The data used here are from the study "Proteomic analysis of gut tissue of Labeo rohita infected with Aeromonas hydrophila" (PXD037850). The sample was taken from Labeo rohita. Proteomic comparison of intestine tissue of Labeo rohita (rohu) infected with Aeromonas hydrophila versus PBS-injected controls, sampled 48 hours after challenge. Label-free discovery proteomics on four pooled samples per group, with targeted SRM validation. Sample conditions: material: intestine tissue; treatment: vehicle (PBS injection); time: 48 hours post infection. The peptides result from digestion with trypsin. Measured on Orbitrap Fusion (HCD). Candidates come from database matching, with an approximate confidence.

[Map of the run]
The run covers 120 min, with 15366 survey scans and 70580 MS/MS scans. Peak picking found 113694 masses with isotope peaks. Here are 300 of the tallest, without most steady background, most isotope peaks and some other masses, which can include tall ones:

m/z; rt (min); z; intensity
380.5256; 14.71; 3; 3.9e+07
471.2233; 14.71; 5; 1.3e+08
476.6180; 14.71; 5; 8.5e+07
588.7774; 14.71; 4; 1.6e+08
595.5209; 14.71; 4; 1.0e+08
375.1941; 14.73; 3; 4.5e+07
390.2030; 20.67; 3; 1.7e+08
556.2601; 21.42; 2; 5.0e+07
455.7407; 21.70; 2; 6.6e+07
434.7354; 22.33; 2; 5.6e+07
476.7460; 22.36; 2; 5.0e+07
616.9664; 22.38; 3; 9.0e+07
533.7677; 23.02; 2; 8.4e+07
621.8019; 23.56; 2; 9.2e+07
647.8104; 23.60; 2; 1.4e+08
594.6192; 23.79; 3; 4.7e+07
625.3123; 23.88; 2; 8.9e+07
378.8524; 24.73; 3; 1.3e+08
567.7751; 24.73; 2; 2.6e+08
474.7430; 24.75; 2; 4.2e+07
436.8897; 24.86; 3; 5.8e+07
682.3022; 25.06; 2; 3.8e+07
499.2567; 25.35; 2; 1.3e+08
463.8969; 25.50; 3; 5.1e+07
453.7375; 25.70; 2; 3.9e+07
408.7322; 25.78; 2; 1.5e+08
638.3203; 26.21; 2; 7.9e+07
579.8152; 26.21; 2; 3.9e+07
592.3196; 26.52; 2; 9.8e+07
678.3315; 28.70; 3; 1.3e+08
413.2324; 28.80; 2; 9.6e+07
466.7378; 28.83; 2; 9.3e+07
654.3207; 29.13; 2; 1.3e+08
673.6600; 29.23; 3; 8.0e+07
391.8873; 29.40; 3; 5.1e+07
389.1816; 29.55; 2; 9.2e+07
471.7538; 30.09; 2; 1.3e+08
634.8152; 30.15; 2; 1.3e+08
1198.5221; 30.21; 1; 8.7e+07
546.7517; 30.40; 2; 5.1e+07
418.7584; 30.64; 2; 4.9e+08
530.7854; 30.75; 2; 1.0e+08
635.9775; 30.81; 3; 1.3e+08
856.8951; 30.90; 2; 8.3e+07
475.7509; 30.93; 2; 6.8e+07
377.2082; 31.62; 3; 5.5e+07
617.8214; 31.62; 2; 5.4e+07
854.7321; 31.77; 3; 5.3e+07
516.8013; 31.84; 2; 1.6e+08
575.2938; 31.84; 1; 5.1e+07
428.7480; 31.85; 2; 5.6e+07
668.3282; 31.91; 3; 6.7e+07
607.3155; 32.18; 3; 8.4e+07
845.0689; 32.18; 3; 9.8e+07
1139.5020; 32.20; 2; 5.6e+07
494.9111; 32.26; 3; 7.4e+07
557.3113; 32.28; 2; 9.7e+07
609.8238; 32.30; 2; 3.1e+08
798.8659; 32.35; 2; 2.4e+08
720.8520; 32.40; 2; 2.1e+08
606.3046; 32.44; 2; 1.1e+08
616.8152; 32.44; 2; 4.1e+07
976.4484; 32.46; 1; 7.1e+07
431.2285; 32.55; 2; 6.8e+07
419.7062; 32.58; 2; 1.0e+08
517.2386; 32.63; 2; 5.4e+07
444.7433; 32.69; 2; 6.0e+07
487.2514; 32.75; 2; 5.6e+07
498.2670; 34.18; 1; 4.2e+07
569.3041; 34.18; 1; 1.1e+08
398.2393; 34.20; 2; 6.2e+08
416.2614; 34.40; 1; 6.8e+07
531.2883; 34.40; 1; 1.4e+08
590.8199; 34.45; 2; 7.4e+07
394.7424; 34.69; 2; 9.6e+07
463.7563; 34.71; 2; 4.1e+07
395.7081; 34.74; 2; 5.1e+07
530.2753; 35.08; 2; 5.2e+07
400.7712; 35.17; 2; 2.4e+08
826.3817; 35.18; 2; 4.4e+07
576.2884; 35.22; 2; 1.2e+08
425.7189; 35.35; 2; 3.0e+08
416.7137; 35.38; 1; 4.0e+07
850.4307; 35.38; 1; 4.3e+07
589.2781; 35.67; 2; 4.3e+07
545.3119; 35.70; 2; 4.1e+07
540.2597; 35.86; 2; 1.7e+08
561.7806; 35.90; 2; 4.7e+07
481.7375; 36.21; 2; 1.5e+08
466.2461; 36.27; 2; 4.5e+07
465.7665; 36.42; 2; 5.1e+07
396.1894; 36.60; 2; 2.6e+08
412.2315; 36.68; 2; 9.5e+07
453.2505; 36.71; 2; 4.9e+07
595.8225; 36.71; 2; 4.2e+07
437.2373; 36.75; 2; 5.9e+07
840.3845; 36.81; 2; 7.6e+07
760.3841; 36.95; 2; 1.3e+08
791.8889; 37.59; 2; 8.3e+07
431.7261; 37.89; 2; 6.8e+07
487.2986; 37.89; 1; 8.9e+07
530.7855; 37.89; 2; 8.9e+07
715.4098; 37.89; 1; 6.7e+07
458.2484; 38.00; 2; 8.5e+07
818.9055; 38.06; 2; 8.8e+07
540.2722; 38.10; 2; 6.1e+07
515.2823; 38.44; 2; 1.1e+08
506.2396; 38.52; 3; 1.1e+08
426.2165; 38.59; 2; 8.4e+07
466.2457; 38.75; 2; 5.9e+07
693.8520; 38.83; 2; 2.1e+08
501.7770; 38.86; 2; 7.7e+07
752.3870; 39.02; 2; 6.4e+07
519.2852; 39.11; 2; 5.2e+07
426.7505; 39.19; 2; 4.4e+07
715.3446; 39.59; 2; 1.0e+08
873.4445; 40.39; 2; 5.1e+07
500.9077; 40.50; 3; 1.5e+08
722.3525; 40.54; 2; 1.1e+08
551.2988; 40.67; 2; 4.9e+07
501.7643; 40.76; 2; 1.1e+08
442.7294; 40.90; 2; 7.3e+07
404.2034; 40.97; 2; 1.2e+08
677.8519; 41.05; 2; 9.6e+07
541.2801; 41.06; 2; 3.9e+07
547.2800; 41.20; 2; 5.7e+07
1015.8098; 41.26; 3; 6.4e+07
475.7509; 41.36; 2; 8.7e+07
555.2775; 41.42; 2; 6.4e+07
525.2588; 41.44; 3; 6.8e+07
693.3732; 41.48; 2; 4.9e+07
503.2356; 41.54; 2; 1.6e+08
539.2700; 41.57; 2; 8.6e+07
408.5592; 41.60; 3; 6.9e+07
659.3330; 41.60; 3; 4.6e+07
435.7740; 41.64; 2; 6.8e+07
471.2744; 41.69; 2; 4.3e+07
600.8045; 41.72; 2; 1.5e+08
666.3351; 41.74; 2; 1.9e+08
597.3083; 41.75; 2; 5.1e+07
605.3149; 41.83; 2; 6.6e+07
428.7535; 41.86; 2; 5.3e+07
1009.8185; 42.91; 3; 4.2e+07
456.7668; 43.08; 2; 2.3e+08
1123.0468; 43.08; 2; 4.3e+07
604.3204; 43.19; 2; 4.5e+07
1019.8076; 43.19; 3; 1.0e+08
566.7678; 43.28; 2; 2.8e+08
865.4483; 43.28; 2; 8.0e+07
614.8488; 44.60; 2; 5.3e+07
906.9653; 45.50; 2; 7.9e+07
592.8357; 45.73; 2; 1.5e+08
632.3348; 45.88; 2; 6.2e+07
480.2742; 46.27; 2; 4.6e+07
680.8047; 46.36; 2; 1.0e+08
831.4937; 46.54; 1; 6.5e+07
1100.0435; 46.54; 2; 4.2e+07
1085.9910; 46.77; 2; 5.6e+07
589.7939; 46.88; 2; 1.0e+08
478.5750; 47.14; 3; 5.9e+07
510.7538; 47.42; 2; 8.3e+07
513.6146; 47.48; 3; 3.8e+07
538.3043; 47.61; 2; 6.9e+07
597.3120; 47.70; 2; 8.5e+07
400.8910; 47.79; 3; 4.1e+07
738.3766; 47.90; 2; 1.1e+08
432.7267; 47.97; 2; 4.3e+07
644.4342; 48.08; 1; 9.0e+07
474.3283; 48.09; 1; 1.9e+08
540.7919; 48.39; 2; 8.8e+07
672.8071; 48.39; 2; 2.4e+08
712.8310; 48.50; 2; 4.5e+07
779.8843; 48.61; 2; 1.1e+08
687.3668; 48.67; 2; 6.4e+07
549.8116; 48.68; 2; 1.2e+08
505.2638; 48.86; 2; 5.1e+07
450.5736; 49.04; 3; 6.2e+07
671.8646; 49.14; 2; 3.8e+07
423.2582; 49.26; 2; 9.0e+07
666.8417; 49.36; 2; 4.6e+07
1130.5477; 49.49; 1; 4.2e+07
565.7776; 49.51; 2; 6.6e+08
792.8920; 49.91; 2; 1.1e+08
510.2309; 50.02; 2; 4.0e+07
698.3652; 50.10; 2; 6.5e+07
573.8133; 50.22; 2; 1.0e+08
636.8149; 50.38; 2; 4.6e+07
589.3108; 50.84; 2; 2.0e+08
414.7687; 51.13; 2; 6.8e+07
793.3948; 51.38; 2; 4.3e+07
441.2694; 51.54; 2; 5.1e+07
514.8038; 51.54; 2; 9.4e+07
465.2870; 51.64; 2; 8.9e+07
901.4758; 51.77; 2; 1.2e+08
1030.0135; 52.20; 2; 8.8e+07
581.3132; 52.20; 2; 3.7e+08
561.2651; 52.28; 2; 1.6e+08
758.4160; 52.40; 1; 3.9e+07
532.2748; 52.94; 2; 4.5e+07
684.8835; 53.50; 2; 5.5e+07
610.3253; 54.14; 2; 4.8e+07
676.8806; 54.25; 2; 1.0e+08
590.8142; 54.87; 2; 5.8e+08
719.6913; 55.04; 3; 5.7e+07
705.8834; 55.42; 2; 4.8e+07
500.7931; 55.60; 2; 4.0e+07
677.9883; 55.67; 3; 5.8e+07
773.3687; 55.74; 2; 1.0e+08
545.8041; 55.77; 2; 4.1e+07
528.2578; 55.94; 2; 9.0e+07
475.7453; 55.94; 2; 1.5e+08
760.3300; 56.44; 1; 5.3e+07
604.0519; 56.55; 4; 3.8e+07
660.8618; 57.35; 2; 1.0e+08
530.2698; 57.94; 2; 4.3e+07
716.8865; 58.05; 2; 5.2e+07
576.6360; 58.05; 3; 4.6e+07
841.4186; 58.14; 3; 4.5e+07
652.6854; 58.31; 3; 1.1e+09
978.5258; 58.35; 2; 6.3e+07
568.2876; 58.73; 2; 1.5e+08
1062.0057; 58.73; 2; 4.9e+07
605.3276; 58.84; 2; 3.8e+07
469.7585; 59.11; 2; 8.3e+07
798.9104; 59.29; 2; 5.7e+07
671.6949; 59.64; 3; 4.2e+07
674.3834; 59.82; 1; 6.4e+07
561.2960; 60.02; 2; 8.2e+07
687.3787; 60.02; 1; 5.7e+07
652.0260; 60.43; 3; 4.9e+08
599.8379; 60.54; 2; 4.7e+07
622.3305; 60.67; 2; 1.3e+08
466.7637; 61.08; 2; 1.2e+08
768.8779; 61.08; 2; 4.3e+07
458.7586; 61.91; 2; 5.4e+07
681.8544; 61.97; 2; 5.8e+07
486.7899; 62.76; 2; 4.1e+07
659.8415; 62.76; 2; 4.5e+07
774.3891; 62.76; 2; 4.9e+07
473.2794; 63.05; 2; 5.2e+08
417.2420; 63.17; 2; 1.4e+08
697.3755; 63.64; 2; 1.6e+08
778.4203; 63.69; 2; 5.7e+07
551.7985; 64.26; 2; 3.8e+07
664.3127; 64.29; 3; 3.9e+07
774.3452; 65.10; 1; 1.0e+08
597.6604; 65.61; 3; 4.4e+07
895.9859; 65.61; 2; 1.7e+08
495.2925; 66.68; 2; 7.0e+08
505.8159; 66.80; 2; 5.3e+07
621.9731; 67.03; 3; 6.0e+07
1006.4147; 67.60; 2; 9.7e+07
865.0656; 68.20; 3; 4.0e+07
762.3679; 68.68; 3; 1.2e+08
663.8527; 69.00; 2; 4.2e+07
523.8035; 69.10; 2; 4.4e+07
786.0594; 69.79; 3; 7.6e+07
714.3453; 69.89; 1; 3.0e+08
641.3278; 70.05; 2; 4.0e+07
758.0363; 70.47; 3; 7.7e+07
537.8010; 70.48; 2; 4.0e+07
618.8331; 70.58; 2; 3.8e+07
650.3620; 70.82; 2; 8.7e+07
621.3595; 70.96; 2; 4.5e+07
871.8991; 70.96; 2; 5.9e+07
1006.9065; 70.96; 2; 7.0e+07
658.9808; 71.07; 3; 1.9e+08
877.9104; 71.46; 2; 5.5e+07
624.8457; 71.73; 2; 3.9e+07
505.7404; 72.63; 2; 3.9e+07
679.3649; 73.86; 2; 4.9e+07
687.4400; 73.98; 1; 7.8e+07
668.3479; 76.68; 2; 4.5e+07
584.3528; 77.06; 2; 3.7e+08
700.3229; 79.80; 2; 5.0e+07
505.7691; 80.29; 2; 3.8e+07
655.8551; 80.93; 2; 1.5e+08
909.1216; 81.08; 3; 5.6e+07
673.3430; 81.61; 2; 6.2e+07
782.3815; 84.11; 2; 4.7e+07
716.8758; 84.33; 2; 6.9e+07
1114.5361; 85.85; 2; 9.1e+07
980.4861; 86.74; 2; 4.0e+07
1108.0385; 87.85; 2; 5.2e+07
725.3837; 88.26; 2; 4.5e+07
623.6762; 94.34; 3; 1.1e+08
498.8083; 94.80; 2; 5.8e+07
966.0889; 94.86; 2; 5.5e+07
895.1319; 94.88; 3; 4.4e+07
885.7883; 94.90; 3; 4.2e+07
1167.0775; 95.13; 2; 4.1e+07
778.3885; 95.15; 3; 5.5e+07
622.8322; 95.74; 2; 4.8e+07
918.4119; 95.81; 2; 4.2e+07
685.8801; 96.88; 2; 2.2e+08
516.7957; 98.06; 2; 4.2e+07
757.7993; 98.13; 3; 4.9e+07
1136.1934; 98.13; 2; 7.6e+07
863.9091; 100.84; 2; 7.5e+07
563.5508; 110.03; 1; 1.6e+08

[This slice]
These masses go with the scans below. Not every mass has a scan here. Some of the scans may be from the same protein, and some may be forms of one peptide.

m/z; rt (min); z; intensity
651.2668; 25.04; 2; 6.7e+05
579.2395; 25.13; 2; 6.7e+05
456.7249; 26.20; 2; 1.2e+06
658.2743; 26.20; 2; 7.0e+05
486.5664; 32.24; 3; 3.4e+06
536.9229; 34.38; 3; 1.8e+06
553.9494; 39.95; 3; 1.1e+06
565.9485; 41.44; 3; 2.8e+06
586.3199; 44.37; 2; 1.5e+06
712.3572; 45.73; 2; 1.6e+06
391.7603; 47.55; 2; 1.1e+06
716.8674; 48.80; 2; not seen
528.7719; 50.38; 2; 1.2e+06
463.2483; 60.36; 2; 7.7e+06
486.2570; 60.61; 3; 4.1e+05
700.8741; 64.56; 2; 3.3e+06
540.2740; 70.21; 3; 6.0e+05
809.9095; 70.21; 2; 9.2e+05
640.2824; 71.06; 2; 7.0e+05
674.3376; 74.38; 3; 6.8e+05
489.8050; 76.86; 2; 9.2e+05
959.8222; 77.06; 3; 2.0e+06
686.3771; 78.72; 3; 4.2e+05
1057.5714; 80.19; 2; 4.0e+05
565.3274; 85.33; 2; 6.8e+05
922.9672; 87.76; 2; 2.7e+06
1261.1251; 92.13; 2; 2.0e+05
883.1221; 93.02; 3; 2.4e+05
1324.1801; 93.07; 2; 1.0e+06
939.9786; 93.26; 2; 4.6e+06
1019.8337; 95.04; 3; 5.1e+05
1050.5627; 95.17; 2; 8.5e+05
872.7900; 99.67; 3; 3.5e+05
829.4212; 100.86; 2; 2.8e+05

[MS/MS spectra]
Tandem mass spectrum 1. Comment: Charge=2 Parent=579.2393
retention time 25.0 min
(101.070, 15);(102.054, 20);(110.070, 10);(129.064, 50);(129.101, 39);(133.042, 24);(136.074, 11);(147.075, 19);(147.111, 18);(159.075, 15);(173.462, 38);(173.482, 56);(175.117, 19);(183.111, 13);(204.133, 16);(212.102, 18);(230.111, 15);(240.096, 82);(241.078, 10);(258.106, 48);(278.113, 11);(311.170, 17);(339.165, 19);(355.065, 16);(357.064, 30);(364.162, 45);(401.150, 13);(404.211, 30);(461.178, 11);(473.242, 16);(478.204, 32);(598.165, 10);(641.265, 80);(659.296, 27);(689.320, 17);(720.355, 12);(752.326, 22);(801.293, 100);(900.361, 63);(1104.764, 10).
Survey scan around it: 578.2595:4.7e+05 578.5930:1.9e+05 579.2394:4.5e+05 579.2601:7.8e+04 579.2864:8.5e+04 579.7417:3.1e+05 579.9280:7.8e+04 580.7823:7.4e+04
Peptide: EQVC(cam)YNC(cam)GK
Probability: 99%
Peak assignments: 801.29 is y6 | 240.10 is b2-H2O | 641.27 is y5 | 900.36 is y7 | 258.11 is b2 | 364.16 is y3 | 129.10 is y1-H2O | 478.20 is y4 | 133.04 is immonium C(cam) | 102.05 is a1 | 339.17 is b3-H2O | 147.11 is y1 | 204.13 is y2 | 101.07 is immonium Q | 230.11 is a2 | 401.15 is y6²⁺ | 136.07 is immonium Y | 278.11 is internal YN | 461.18 is y4-NH3 | 598.17 is internal C(cam)YNC(cam) | 241.08 is b2-NH3

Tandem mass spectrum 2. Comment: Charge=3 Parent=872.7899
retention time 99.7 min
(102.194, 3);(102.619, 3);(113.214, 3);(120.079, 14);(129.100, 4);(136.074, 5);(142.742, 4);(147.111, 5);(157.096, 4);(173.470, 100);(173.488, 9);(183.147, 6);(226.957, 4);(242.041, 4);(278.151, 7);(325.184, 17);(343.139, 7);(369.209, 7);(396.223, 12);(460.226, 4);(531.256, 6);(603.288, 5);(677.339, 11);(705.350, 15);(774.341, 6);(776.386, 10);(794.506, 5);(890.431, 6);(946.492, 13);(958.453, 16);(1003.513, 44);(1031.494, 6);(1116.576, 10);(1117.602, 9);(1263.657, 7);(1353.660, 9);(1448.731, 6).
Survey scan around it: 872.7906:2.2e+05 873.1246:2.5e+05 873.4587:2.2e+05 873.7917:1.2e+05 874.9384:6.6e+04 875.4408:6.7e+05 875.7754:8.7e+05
Peptide: LSC(cam)VAAGDLAPINAFIGGLAAQEVMK
Probability: 90%
Peak assignments: 1003.51 is y10 | 325.18 is internal PIN | 958.45 is b10 | 705.35 is y6 | 120.08 is immonium F | 946.49 is y9 | 1116.58 is y11 | 776.39 is y7 | 1353.66 is b14 | 1263.66 is y12 | 278.15 is y2 | 343.14 is b3-H2O | 531.26 is b5 | 774.34 is b8 | 1448.73 is y14 | 147.11 is y1 | 129.10 is y1-H2O

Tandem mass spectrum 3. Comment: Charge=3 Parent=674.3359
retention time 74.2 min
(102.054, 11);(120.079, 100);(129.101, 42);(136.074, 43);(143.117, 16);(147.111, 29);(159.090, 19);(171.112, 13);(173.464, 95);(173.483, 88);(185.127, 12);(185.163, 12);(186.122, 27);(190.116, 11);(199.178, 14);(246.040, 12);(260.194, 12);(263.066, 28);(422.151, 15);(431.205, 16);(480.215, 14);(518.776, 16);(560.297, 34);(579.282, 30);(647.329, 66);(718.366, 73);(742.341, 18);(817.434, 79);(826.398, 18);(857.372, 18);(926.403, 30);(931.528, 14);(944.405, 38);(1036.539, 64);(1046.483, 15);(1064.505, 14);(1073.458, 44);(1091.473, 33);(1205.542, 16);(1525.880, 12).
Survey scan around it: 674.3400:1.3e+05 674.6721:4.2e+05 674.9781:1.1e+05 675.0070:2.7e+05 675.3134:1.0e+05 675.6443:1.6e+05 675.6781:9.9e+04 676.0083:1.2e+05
Peptide: NDHLVYDSFIVASGENLK
Probability: 99%
Peak assignments: 120.08 is immonium F | 817.43 is y8 | 718.37 is y7 | 647.33 is y6 | 1073.46 is b9-H2O | 136.07 is immonium Y | 129.10 is y1-H2O | 944.41 is b8 | 560.30 is y5 | 1091.47 is b9 | 579.28 is b5 | 147.11 is y1 | 857.37 is b7 | 742.34 is b6 | 143.12 is internal VA-CO | 480.22 is b4 | 171.11 is internal VA | 260.19 is y2 | 102.05 is immonium E

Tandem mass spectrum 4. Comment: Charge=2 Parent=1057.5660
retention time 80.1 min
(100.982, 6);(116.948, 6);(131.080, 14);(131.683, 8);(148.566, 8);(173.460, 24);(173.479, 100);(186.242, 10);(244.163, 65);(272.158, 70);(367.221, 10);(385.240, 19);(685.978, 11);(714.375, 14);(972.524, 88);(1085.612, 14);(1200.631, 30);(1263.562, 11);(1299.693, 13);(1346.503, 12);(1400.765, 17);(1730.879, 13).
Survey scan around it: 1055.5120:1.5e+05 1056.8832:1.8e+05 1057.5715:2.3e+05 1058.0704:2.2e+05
Peptide: (cam)-TILSNQTVDIPSNVEVSLK
Probability: 35%
Peak assignments: 972.52 is y9 | 272.16 is b2 | 244.16 is a2 | 1200.63 is y11 | 385.24 is b3 | 1400.77 is y13 | 1085.61 is y10 | 131.08 is a1 | 714.38 is b6 | 1299.69 is y12

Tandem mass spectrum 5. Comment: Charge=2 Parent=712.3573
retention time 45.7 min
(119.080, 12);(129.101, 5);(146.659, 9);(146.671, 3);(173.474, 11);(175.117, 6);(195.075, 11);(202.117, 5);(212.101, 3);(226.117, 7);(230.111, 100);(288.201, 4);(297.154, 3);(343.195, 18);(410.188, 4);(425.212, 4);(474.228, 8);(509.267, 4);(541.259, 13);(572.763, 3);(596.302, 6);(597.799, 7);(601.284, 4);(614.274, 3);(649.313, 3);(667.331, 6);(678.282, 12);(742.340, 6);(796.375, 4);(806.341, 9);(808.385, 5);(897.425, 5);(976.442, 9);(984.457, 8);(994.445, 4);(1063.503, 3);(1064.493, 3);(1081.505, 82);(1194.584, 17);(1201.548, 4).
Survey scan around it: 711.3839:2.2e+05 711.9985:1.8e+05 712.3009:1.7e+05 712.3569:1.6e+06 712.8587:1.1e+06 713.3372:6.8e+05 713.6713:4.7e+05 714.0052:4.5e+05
Peptide: TQLPSTEASSQFK
Probability: 99%
Peak assignments: 230.11 is b2 | 1081.51 is y10 | 343.20 is b3 | 1194.58 is y11 | 541.26 is y10²⁺ | 984.46 is y9 | 597.80 is y11²⁺ | 667.33 is y6 | 596.30 is y5 | 897.43 is y8 | 129.10 is y1-H2O | 202.12 is a2 | 509.27 is y4 | 796.38 is y7 | 1064.49 is y10-NH3 | 212.10 is b2-H2O | 1063.50 is y10-H2O

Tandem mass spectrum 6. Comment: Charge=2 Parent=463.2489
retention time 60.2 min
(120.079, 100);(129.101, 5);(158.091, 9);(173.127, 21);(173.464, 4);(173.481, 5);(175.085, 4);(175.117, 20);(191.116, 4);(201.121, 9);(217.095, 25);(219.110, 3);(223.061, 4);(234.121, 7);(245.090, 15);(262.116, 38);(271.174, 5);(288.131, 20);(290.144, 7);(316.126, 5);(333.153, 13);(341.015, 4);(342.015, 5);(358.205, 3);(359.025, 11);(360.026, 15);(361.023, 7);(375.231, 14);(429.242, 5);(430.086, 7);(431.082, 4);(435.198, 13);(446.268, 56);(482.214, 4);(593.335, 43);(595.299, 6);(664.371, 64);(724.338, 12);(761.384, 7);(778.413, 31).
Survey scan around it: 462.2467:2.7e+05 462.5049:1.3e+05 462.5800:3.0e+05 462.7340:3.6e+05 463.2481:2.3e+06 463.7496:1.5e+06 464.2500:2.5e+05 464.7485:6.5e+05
Peptide: FNAFASLR
Probability: 99%
Peak assignments: 120.08 is immonium F | 664.37 is y6 | 446.27 is y4 | 593.34 is y5 | 262.12 is b2 | 778.41 is y7 | 173.13 is internal SL-CO | 175.12 is y1 | 245.09 is b2-NH3 | 375.23 is y3 | 333.15 is b3 | 158.09 is y1-NH3 | 201.12 is internal SL | 761.38 is y7-NH3 | 234.12 is a2 | 316.13 is b3-NH3 | 271.17 is y2-NH3 | 429.24 is y4-NH3 | 191.12 is internal AF-CO | 219.11 is internal AF | 358.21 is y3-NH3

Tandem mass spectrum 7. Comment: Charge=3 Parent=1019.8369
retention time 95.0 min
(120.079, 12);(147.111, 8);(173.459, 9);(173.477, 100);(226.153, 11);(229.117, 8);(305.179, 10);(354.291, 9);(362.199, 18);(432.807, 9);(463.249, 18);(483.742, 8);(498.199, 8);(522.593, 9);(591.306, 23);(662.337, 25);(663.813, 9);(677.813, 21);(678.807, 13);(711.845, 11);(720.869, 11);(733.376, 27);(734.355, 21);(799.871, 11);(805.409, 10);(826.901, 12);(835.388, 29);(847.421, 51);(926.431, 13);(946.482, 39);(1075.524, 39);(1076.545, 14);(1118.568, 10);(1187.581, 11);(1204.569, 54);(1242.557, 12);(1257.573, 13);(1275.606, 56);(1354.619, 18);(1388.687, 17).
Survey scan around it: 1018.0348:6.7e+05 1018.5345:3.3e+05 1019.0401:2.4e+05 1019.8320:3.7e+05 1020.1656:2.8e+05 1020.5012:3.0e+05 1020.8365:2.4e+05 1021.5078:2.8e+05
Peptide: LPKPWSQSDADELMALAEEVNAAQTGSAK
Probability: 99%
Peak assignments: 1275.61 is y13 | 1204.57 is y12 | 847.42 is y9 | 1075.52 is y11 | 946.48 is y10 | 835.39 is b15²⁺ | 733.38 is y8 | 662.34 is y7 | 591.31 is y6 | 677.81 is b12²⁺ | 734.36 is b13²⁺ | 1354.62 is b12 | 463.25 is y5 | 362.20 is y4 | 1388.69 is y14 | 1257.57 is y13-H2O | 226.15 is internal PK | 799.87 is b14²⁺ | 305.18 is y3 | 229.12 is internal EV | 147.11 is y1

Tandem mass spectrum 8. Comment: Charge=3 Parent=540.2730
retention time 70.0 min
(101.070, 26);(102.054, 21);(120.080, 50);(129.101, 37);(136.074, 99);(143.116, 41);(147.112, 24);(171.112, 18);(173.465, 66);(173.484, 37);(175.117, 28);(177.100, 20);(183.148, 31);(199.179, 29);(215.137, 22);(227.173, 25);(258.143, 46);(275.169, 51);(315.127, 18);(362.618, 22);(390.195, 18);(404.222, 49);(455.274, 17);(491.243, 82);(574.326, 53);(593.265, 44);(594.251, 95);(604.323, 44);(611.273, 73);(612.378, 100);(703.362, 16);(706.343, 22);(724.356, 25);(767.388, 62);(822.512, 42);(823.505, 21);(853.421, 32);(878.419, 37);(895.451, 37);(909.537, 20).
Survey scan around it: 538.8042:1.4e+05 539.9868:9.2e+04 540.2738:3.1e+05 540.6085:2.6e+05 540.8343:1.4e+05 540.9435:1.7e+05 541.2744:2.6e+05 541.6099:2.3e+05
Peptide: QPAENALQYLTDQK
Probability: 99%
Peak assignments: 136.07 is immonium Y | 594.25 is b6-NH3 | 491.24 is y4 | 611.27 is b6 | 767.39 is y6 | 275.17 is y2 | 258.14 is y2-NH3 | 604.32 is y5 | 593.27 is b6-H2O | 129.10 is y1-H2O | 878.42 is y7-NH3 | 895.45 is y7 | 101.07 is a1 | 724.36 is b7 | 147.11 is y1 | 215.14 is internal LT | 706.34 is b7-H2O | 102.05 is immonium E | 315.13 is internal AEN | 390.20 is y3

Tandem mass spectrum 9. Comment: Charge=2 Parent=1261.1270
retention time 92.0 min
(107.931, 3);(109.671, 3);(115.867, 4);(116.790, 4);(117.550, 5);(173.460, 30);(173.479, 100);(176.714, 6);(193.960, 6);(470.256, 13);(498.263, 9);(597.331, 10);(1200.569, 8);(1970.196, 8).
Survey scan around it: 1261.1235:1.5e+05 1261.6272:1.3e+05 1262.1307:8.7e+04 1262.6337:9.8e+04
Peptide: GNVQVVIPFLTESYSSSQDPPEK
Probability: 60%
Peak assignments: 470.26 is y4 | 597.33 is b6 | 498.26 is b5

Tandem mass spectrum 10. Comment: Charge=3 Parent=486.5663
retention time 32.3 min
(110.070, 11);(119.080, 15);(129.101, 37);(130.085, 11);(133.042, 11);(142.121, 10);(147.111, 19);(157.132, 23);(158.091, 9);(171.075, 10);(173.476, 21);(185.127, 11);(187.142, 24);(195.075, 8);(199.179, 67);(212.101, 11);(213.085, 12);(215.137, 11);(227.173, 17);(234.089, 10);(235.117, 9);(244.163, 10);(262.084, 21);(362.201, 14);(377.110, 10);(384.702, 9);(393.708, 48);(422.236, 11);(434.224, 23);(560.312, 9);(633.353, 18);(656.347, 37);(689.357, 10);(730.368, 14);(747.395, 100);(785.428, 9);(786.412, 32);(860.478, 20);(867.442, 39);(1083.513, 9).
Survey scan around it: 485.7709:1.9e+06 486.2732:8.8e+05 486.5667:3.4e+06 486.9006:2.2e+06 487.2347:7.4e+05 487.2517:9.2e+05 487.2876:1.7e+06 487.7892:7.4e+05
Peptide: ITC(cam)TDPNPHFQK
Probability: 99%
Peak assignments: 867.44 is y7 | 129.10 is y1-H2O | 656.35 is y5 | 187.14 is a2 | 434.22 is y7²⁺ | 147.11 is y1 | 110.07 is immonium H | 215.14 is b2 | 422.24 is y3 | 130.09 is y1-NH3 | 133.04 is immonium C(cam) | 377.11 is internal C(cam)TD | 1083.51 is y9

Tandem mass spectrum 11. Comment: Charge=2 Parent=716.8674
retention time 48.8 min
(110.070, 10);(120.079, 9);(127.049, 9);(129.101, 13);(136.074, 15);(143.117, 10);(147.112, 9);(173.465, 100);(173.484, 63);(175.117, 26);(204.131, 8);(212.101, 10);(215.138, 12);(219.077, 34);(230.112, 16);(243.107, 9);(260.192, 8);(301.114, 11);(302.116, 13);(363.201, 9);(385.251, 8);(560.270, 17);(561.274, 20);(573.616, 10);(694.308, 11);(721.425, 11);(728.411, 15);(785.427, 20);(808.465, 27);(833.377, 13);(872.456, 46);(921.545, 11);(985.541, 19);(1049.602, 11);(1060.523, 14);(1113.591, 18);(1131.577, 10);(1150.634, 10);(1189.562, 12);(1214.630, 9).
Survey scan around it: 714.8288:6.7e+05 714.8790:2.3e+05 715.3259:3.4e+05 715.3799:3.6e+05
Peptide: M(ox)ATQLSGPVM(ox)PIR
Probability: 99%
Peak assignments: 872.46 is y8 | 219.08 is b2 | 808.47 is y8-CH4SO | 175.12 is y1 | 785.43 is y7 | 561.27 is b5 | 985.54 is y9 | 1113.59 is y10 | 728.41 is y6 | 302.12 is b3-H2O | 921.55 is y9-CH4SO | 721.43 is y7-CH4SO | 1049.60 is y10-CH4SO | 1214.63 is y11 | 385.25 is y3

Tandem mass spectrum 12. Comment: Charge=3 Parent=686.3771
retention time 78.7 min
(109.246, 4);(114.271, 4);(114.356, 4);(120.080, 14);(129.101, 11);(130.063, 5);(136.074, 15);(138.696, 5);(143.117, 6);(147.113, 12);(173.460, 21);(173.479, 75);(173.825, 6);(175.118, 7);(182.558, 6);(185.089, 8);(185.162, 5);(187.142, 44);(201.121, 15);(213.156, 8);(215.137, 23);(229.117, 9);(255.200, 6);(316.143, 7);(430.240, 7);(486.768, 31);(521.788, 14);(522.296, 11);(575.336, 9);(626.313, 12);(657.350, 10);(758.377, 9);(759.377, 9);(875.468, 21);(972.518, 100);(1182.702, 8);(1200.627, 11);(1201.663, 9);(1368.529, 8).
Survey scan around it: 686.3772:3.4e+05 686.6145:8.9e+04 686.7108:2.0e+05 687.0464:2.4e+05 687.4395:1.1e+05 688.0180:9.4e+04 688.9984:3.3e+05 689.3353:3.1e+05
Peptide: TILSNQTVDIPSNVEVSLK
Probability: 90%
Peak assignments: 972.52 is y9 | 187.14 is a2 | 486.77 is y9²⁺ | 215.14 is b2 | 875.47 is y8 | 201.12 is internal LS | 147.11 is y1 | 626.31 is internal PSNVEV | 1200.63 is y11 | 129.10 is y1-H2O | 657.35 is b6 | 575.34 is y5 | 229.12 is internal DI | 185.09 is internal PS

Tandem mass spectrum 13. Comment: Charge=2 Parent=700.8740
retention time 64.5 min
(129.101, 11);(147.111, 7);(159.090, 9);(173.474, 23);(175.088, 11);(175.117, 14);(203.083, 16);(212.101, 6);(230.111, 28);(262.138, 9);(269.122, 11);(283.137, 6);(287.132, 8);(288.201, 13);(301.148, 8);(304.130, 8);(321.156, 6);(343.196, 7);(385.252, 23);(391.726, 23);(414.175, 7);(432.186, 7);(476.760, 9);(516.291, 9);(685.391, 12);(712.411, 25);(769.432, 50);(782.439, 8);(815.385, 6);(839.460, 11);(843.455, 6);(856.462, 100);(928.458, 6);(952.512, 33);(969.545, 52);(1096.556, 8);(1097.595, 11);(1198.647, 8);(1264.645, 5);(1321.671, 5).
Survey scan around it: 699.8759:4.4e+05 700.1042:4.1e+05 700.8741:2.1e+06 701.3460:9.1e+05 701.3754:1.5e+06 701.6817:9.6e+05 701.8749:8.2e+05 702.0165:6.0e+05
Peptide: MATQLSGPVMPIR
Probability: 99%
Peak assignments: 856.46 is y8 | 969.55 is y9 | 769.43 is y7 | 952.51 is y9-NH3 | 230.11 is internal TQ | 712.41 is y6 | 385.25 is y3 | 203.08 is b2 | 175.12 is y1 | 288.20 is y2 | 1097.60 is y10 | 175.09 is a2 | 476.76 is y9-NH3²⁺ | 516.29 is y4 | 301.15 is internal ATQ | 1198.65 is y11 | 304.13 is b3 | 414.18 is b4-H2O | 432.19 is b4 | 343.20 is internal TQL | 283.14 is internal ATQ-H2O | 212.10 is internal TQ-H2O

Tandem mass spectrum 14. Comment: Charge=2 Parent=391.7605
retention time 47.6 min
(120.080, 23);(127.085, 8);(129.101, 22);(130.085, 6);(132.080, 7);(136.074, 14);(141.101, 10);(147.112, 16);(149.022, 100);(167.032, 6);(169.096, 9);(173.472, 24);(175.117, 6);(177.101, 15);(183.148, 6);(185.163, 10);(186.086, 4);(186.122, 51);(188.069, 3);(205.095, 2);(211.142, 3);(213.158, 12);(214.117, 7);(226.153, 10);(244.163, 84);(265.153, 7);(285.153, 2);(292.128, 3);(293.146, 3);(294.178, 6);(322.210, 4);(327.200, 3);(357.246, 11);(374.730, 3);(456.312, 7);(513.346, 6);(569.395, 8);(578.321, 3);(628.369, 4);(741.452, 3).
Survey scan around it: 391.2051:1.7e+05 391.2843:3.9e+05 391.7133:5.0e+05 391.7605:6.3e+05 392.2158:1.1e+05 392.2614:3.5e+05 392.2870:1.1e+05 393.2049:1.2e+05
Peptide: KTPVLPK
Probability: 95%
Peak assignments: 244.16 is y2 | 129.10 is y1-H2O | 147.11 is y1 | 357.25 is y3 | 226.15 is y2-H2O | 456.31 is y4 | 130.09 is y1-NH3 | 327.20 is b3

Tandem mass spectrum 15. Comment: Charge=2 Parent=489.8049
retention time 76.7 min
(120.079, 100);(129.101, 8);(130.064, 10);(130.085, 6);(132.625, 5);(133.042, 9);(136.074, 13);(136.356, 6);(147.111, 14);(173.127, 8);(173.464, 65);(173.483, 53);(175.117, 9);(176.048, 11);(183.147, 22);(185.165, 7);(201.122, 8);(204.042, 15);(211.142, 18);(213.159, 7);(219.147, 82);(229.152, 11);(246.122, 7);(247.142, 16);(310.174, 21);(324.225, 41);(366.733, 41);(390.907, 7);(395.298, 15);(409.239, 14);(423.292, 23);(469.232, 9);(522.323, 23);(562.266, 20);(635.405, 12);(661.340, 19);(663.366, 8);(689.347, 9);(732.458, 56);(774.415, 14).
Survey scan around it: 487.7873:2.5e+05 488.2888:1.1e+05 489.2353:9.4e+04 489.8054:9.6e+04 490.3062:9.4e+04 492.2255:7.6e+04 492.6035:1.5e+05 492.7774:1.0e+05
Peptide: VFPLLVYK
Probability: 99%
Peak assignments: 120.08 is immonium F | 219.15 is a2 | 732.46 is y6 | 324.23 is internal PLL | 366.73 is y6²⁺ | 423.29 is internal PLLV | 522.32 is y4 | 183.15 is internal PL-CO | 310.17 is y2 | 211.14 is internal PL | 247.14 is b2 | 409.24 is y3 | 147.11 is y1 | 136.07 is immonium Y | 635.41 is y5 | 129.10 is y1-H2O | 213.16 is internal LV | 130.09 is y1-NH3

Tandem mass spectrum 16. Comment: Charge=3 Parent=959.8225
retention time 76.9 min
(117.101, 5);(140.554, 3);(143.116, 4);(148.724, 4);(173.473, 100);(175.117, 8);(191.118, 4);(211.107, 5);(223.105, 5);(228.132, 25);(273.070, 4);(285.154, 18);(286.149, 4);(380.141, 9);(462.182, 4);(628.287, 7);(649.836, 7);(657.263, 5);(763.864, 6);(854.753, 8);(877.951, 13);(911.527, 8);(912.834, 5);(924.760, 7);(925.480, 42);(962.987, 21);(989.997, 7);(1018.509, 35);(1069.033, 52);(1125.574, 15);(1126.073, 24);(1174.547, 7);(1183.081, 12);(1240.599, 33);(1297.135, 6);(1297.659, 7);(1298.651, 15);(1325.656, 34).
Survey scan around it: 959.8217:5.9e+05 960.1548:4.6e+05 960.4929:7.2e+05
Peptide: VQGIDDITGEPLIQQEDDRPEALVAR
Probability: 90%
Peak assignments: 1069.03 is y19²⁺ | 925.48 is y16²⁺ | 1018.51 is y18²⁺ | 1325.66 is y24²⁺ | 1240.60 is y22²⁺ | 228.13 is b2 | 1126.07 is y20²⁺+i | 285.15 is b3 | 1125.57 is y20²⁺ | 1183.08 is y21²⁺ | 175.12 is y1 | 911.53 is y8 | 990.00 is y17²⁺ | 628.29 is b6 | 1297.14 is y23²⁺ | 763.86 is y13²⁺ | 211.11 is b2-NH3

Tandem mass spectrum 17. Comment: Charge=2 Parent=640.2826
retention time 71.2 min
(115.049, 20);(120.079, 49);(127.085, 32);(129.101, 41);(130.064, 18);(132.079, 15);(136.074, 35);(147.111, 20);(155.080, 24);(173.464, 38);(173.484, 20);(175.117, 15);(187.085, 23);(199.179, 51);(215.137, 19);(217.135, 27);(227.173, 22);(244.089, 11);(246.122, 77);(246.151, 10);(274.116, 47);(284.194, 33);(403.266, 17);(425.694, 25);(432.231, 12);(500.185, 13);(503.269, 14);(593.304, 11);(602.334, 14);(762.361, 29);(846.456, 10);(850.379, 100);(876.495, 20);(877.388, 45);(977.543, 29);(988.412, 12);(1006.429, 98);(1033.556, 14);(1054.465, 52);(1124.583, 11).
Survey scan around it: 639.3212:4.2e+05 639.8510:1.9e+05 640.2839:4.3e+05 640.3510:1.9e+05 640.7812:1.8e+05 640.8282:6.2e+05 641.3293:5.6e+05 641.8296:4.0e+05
Peptide: SWEDC(cam)VAWAR
Probability: 99%
Peak assignments: 1006.43 is y8 | 246.12 is a2 | 274.12 is b2 | 877.39 is y7 | 762.36 is y6 | 175.12 is y1 | 602.33 is y5 | 503.27 is y4 | 988.41 is y8-H2O | 432.23 is y3 | 246.15 is y2

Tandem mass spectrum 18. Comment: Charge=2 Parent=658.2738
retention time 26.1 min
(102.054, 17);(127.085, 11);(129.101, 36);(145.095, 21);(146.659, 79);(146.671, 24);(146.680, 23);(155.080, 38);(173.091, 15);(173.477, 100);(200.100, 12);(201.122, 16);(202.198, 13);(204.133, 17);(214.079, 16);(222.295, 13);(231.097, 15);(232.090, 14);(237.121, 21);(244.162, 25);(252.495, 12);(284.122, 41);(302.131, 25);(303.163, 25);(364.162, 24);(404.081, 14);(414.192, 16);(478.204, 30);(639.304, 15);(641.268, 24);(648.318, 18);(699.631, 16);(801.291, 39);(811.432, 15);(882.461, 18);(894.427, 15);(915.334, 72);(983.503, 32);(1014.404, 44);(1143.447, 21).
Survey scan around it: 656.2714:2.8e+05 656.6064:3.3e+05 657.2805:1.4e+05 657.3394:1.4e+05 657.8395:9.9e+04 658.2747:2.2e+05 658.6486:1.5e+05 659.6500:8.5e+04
Peptide: ATEVNC(cam)YNC(cam)GK
Probability: 99%
Peak assignments: 915.33 is y7 | 1014.40 is y8 | 284.12 is b3-H2O | 801.29 is y6 | 155.08 is b2-H2O | 129.10 is y1-H2O | 478.20 is y4 | 302.13 is b3 | 641.27 is y5 | 364.16 is y3 | 1143.45 is y9 | 145.10 is a2 | 204.13 is y2 | 102.05 is immonium E | 173.09 is b2

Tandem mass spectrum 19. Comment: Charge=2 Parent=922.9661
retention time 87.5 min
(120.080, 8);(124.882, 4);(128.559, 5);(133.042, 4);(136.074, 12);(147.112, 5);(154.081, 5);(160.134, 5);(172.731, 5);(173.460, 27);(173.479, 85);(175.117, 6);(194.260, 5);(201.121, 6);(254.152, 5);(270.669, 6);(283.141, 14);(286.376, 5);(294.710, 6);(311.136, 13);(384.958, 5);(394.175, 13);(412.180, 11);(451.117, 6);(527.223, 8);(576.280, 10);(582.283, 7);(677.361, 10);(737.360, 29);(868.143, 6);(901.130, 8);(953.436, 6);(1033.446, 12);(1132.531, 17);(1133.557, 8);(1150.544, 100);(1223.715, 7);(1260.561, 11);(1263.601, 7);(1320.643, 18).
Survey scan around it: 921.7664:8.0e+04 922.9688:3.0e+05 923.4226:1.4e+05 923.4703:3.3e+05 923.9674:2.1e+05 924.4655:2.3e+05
Peptide: YFTLGLPTGGTPLGC(cam)YK
Probability: 99%
Peak assignments: 1150.54 is y11 | 737.36 is y6 | 1320.64 is y13 | 1132.53 is y11-H2O | 283.14 is a2 | 311.14 is b2 | 394.18 is b3-H2O | 136.07 is immonium Y | 412.18 is b3 | 677.36 is b6-H2O | 527.22 is y4 | 120.08 is immonium F | 582.28 is b5 | 147.11 is y1 | 133.04 is immonium C(cam)

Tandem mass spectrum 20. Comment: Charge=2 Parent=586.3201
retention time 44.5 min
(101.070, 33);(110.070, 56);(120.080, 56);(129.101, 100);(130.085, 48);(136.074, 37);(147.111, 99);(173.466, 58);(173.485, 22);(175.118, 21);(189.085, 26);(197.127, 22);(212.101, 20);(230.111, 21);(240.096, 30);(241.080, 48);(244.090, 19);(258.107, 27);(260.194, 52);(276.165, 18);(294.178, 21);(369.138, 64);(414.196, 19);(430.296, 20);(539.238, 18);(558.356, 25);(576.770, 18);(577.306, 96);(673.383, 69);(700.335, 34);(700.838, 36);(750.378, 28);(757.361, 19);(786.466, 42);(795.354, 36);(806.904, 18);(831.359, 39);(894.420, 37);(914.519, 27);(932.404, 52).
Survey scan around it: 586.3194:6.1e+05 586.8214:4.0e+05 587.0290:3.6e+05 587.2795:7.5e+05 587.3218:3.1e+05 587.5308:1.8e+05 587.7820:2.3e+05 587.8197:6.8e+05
Peptide: QEQLDQAVIK
Probability: 99%
Peak assignments: 129.10 is y1-H2O | 147.11 is y1 | 577.31 is precursor-H2O²⁺ | 673.38 is y6 | 369.14 is b3-NH3 | 260.19 is y2 | 130.09 is y1-NH3 | 241.08 is b2-NH3 | 786.47 is y7 | 894.42 is b8-H2O | 795.35 is b7-H2O | 101.07 is a1 | 240.10 is b2-H2O | 914.52 is y8 | 258.11 is b2 | 558.36 is y5 | 230.11 is a2 | 430.30 is y4 | 414.20 is internal DQAV | 244.09 is internal DQ

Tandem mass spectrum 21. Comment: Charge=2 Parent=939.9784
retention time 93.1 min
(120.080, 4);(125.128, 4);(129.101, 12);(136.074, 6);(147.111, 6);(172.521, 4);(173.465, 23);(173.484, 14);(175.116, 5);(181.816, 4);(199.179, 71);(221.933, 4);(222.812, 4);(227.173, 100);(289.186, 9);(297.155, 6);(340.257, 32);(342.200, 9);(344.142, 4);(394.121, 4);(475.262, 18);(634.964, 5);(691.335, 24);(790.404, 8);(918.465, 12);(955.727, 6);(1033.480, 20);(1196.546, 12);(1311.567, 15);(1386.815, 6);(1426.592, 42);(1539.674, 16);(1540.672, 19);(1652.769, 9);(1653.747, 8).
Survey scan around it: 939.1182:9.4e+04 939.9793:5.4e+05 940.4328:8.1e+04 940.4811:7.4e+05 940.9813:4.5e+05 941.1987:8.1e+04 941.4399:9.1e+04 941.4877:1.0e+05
Peptide: LIILDDYDQVSEWAAK
Probability: 99%
Peak assignments: 227.17 is b2 | 199.18 is a2 | 1426.59 is y12 | 340.26 is b3 | 691.34 is y6 | 1033.48 is y9 | 1540.67 is y13+i | 475.26 is y4 | 1539.67 is y13 | 1311.57 is y11 | 918.47 is y8 | 129.10 is y1-H2O | 1196.55 is y10 | 1652.77 is y14 | 342.20 is internal ILD | 289.19 is y3 | 790.40 is y7 | 136.07 is immonium Y | 147.11 is y1 | 344.14 is internal LDD | 394.12 is internal DDY

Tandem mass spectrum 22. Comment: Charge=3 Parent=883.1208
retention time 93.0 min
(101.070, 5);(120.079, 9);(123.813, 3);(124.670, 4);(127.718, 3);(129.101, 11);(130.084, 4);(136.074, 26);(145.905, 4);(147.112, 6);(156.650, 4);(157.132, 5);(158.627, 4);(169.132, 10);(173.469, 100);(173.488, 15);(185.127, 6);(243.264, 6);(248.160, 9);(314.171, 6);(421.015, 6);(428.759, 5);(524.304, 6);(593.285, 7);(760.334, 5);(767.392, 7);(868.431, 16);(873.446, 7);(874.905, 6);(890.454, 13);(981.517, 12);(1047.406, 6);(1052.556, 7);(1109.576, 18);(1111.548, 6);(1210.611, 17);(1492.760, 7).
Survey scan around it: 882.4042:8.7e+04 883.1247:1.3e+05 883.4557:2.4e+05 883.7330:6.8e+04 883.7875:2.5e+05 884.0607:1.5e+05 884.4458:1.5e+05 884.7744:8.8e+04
Peptide: LAELNSYVPVTSYTGALTNEYLTK
Probability: 99%
Peak assignments: 136.07 is immonium Y | 1109.58 is y10 | 1210.61 is y11 | 868.43 is y7 | 890.45 is b8 | 981.52 is y8 | 129.10 is y1-H2O | 248.16 is y2 | 767.39 is y6 | 1052.56 is y9 | 185.13 is b2 | 524.30 is y4 | 147.11 is y1 | 314.17 is b3 | 157.13 is a2 | 130.08 is y1-NH3

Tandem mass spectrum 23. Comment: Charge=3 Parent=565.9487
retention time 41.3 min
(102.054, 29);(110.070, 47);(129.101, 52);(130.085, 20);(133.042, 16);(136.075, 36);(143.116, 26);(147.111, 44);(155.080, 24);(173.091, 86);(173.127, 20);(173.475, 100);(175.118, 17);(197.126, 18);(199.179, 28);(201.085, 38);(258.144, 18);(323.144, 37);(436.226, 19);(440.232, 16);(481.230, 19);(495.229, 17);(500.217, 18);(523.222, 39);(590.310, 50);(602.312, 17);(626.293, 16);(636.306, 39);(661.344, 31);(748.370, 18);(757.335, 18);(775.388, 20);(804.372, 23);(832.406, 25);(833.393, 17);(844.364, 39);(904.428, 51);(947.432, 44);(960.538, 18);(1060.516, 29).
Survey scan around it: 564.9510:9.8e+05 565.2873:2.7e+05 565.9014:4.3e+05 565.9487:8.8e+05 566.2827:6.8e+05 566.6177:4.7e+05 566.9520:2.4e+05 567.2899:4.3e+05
Peptide: AENAHILN(deam)GNASNLEK
Probability: 95%
Peak assignments: 173.09 is a2 | 129.10 is y1-H2O | 590.31 is y5 | 110.07 is immonium H | 147.11 is y1 | 947.43 is y9 | 523.22 is b5 | 636.31 is b6 | 201.09 is b2 | 323.14 is internal NAH | 661.34 is y6 | 1060.52 is y10 | 102.05 is immonium E | 832.41 is y8 | 804.37 is y15-NH3²⁺ | 775.39 is y7 | 130.09 is y1-NH3 | 436.23 is internal NAHI | 258.14 is y2-H2O | 748.37 is y14²⁺ | 495.23 is a5

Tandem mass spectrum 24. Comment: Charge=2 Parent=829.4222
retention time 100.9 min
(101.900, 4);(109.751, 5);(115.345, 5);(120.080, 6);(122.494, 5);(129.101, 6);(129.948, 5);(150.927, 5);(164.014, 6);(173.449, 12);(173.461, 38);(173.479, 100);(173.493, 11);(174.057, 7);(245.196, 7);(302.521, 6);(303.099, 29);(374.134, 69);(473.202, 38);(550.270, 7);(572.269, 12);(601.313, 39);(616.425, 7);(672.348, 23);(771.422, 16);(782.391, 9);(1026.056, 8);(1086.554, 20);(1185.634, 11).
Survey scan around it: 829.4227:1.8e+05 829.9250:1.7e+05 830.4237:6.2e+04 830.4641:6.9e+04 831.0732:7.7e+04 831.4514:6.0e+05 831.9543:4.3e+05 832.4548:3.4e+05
Peptide: (ac)-MEAVVSDIVAPEDLK
Probability: 99%
Peak assignments: 374.13 is b3 | 601.31 is y5 | 473.20 is b4 | 303.10 is b2 | 672.35 is y6 | 1086.55 is y10 | 771.42 is y7 | 572.27 is b5 | 1185.63 is y11 | 174.06 is b1 | 129.10 is y1-H2O

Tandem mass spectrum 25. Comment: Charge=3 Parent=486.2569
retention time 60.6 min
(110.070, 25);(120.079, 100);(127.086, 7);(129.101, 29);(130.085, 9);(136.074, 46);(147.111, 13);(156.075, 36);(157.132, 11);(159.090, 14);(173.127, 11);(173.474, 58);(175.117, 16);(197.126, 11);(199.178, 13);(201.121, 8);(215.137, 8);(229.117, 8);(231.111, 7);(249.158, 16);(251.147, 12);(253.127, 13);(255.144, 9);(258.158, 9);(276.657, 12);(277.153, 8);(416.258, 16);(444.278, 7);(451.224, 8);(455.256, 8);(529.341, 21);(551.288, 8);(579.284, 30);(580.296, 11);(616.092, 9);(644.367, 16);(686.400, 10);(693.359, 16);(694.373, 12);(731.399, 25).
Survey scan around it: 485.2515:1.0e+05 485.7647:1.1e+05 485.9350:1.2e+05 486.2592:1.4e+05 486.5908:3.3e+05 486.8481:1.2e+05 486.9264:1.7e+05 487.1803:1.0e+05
Peptide: HLEAAGFSDLQLR
Probability: 99%
Peak assignments: 120.08 is immonium F | 579.28 is b6 | 110.07 is immonium H | 731.40 is y6 | 529.34 is y4 | 644.37 is y5 | 416.26 is y3 | 175.12 is y1 | 251.15 is b2 | 551.29 is a6 | 451.22 is b4

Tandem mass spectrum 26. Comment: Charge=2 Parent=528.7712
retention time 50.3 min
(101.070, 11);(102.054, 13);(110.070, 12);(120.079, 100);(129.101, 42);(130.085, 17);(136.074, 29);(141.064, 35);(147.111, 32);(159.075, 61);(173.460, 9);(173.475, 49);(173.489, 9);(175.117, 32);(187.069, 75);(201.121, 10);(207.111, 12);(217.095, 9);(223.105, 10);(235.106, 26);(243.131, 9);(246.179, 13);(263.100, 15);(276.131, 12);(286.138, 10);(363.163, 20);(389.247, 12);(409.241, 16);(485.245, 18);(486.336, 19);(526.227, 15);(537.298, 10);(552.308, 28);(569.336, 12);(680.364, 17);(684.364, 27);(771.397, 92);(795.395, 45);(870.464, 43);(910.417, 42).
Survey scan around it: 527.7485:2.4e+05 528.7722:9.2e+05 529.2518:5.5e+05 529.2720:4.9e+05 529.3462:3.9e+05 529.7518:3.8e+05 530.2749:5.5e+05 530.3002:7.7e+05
Peptide: GEVSFQYVK
Probability: 99%
Peak assignments: 120.08 is immonium F | 771.40 is y6 | 187.07 is b2 | 159.08 is a2 | 870.46 is y7 | 129.10 is y1-H2O | 910.42 is b8 | 147.11 is y1 | 136.07 is immonium Y | 684.36 is y5 | 235.11 is internal SF | 363.16 is internal SFQ | 130.09 is y1-NH3 | 409.24 is y3 | 526.23 is internal SFQY | 102.05 is immonium E | 246.18 is y2 | 276.13 is internal FQ | 207.11 is internal SF-CO | 101.07 is immonium Q | 286.14 is b3 | 537.30 is y4 | 217.10 is internal SF-H2O
Probable second peptide in the scan: FDDQYTLR (2+), giving 175.12 is y1 | 263.10 is b2 | 389.25 is y3 | 552.31 is y4 | 680.36 is y5 | 795.40 is y6

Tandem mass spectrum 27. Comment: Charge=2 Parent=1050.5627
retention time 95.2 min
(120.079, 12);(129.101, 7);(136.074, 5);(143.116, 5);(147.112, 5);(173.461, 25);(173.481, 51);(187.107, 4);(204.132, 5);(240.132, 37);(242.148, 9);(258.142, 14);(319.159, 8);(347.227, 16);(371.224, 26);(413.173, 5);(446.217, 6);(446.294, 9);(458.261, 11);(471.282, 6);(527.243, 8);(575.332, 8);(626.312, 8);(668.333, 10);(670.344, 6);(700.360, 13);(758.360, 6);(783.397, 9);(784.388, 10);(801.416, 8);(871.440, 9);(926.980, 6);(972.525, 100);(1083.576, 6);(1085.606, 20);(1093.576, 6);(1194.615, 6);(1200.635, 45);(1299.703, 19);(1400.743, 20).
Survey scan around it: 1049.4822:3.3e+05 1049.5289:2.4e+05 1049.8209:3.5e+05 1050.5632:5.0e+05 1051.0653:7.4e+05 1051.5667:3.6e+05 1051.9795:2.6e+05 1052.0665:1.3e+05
Against scan 12, the neutral mass is about 43.00 Da heavier. Shared peaks include scan 12's y1, y5, y9 and y11. Moved by the same mass: that scan's b2 to 258.14, b6 to 700.36.
Peptide: (carb)-TILSNQTVDIPSNVEVSLK
Probability: 90%
Peak assignments: 972.53 is y9 | 1200.64 is y11 | 240.13 is b2-H2O | 371.22 is b3 | 1400.74 is y13 | 1085.61 is y10 | 1299.70 is y12 | 347.23 is y3 | 258.14 is b2 | 700.36 is b6 | 458.26 is b4 | 784.39 is b7-NH3 | 783.40 is b7-H2O | 446.29 is y4 | 626.31 is internal PSNVEV | 527.24 is internal PSNVE | 575.33 is y5 | 801.42 is b7 | 129.10 is y1-H2O | 147.11 is y1 | 187.11 is internal VS

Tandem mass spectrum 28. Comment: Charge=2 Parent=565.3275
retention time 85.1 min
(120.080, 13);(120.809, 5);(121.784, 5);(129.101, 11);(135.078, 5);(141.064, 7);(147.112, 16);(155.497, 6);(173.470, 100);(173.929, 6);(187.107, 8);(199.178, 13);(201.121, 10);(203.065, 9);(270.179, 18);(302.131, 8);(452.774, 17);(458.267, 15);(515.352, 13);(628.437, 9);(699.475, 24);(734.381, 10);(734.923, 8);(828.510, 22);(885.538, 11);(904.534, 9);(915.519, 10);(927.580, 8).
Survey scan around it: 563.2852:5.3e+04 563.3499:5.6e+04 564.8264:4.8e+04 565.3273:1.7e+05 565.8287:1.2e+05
Peptide: SDVEALAALLK
Probability: 99%
Peak assignments: 699.48 is y7 | 828.51 is y8 | 147.11 is y1 | 515.35 is y5 | 129.10 is y1-H2O | 628.44 is y6 | 203.07 is b2 | 302.13 is b3 | 927.58 is y9

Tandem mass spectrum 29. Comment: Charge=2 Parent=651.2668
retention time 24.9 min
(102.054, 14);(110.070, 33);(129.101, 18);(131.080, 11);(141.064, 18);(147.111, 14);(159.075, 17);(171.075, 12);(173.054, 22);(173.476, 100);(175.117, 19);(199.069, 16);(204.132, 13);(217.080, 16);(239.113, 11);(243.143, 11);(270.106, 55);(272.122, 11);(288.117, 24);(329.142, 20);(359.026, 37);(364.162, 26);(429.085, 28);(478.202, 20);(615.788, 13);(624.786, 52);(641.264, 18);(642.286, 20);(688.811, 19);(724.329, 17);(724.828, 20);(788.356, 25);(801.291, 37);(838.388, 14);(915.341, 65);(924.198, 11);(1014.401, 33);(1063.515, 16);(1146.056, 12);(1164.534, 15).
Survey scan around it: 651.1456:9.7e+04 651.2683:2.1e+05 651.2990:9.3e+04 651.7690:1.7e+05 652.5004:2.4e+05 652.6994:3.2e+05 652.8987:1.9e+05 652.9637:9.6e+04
Peptide: ASEVNC(cam)YNC(cam)GK
Probability: 99%
Peak assignments: 915.34 is y7 | 270.11 is b3-H2O | 801.29 is y6 | 1014.40 is y8 | 364.16 is y3 | 288.12 is b3 | 478.20 is y4 | 129.10 is y1-H2O | 641.26 is y5 | 141.06 is b2-H2O | 159.08 is b2 | 147.11 is y1 | 102.05 is immonium E | 204.13 is y2 | 131.08 is a2

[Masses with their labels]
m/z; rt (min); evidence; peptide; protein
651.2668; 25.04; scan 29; ASEVNC(cam)YNC(cam)GK; a variant or close relative of Cellular nucleic acid-binding protein (A0ABQ8LHA1)
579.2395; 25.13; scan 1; EQVC(cam)YNC(cam)GK; a variant or close relative of Cellular nucleic acid-binding protein (A0ABQ8LHA1)
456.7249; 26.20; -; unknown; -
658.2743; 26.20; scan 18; ATEVNC(cam)YNC(cam)GK; Cellular nucleic acid-binding protein (A0ABQ8LHA1)
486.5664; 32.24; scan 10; ITC(cam)TDPNPHFQK; Methyltransferase-like protein 7A (A0ABQ8MLJ4)
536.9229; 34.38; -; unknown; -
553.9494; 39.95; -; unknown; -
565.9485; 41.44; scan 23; AENAHILN(deam)GNASNLEK; Glucosamine-6-phosphate isomerase (A0A498NSS4)
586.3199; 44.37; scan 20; QEQLDQAVIK; E1 ubiquitin-activating enzyme (A0A498MPV8)
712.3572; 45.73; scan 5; TQLPSTEASSQFK; E1 ubiquitin-activating enzyme (A0A498MPV8)
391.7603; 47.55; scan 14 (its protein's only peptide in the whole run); KTPVLPK; Small G signaling modulator 1 isoform X1 (A0A498NG93) (rests on one peptide)
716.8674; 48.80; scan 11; M(ox)ATQLSGPVM(ox)PIR; 60S ribosomal protein L13 (A0ABQ8MH64)
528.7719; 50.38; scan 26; GEVSFQYVK; Glucosamine-6-phosphate isomerase (A0A498NSS4)
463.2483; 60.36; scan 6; FNAFASLR; 60S ribosomal protein L13 (A0ABQ8MH64)
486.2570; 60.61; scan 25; HLEAAGFSDLQLR; Methyltransferase-like protein 7A (A0ABQ8MLJ4)
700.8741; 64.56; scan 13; MATQLSGPVMPIR; 60S ribosomal protein L13 (A0ABQ8MH64)
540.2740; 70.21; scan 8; QPAENALQYLTDQK; E1 ubiquitin-activating enzyme (A0A498MPV8)
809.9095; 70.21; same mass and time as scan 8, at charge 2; QPAENALQYLTDQK; E1 ubiquitin-activating enzyme (A0A498MPV8)
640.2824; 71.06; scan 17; SWEDC(cam)VAWAR; E1 ubiquitin-activating enzyme (A0A498MPV8)
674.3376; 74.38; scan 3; NDHLVYDSFIVASGENLK; Methyltransferase-like protein 7A (A0ABQ8MLJ4)
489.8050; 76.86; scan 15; VFPLLVYK; Methyltransferase-like protein 7A (A0ABQ8MLJ4)
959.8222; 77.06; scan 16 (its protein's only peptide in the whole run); VQGIDDITGEPLIQQEDDRPEALVAR; AK4 (rests on one peptide)
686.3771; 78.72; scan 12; TILSNQTVDIPSNVEVSLK; Large ribosomal subunit protein uL6 (A0A498MXQ4)
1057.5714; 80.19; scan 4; (cam)-TILSNQTVDIPSNVEVSLK (only a guess); Large ribosomal subunit protein uL6 (A0A498MXQ4), if the peptide is right
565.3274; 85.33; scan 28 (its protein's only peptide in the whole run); SDVEALAALLK; Essential for reactive oxygen species protein (A0A498LP10) (rests on one peptide)
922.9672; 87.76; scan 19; YFTLGLPTGGTPLGC(cam)YK; Glucosamine-6-phosphate isomerase (A0A498NSS4)
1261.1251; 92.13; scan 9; GNVQVVIPFLTESYSSSQDPPEK (uncertain); E1 ubiquitin-activating enzyme (A0A498MPV8), if the peptide is right
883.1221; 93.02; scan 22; LAELNSYVPVTSYTGALTNEYLTK; E1 ubiquitin-activating enzyme (A0A498MPV8)
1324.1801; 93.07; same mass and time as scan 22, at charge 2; LAELNSYVPVTSYTGALTNEYLTK; E1 ubiquitin-activating enzyme (A0A498MPV8)
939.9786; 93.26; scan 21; LIILDDYDQVSEWAAK; Glucosamine-6-phosphate isomerase (A0A498NSS4)
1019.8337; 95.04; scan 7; LPKPWSQSDADELMALAEEVNAAQTGSAK; E1 ubiquitin-activating enzyme (A0A498MPV8)
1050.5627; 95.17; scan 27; (carb)-TILSNQTVDIPSNVEVSLK; Large ribosomal subunit protein uL6 (A0A498MXQ4)
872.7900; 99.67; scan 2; LSC(cam)VAAGDLAPINAFIGGLAAQEVMK; E1 ubiquitin-activating enzyme (A0A498MPV8)
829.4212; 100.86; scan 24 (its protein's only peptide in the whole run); (ac)-MEAVVSDIVAPEDLK; Mitochondrial fission 1 protein (A0A498MNV8) (rests on one peptide)

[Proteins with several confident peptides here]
- Scans 1, 18 and 29: 3 peptides of Cellular nucleic acid-binding protein (H4Q32_016173, A0ABQ8LHA1) or of its close relatives.
- Scans 2, 5, 7, 8, 17, 20 and 22: 7 peptides of E1 ubiquitin-activating enzyme (ROHU_023509, A0A498MPV8). These scans cover residues 135-158, 346-384, 386-411, 647-660, 691-700 and 820-832 of its 1047 residues. Scan 9 may belong here too.
- Scans 3, 10, 15 and 25: 4 peptides of Methyltransferase-like protein 7A (H4Q32_012273, A0ABQ8MLJ4). These scans cover residues 75-86, 95-112, 216-228 and 285-292 of its 719 residues.
- Scans 6, 11 and 13: 2 peptides of 60S ribosomal protein L13 (H4Q32_000964, A0ABQ8MH64). These scans cover residues 146-158 and 176-183 of its 211 residues.
- Scans 19, 21, 23 and 26: 4 peptides of Glucosamine-6-phosphate isomerase (ROHU_014421, A0A498NSS4). These scans cover residues 3-18, 34-50, 59-67 and 101-116 of its 270 residues.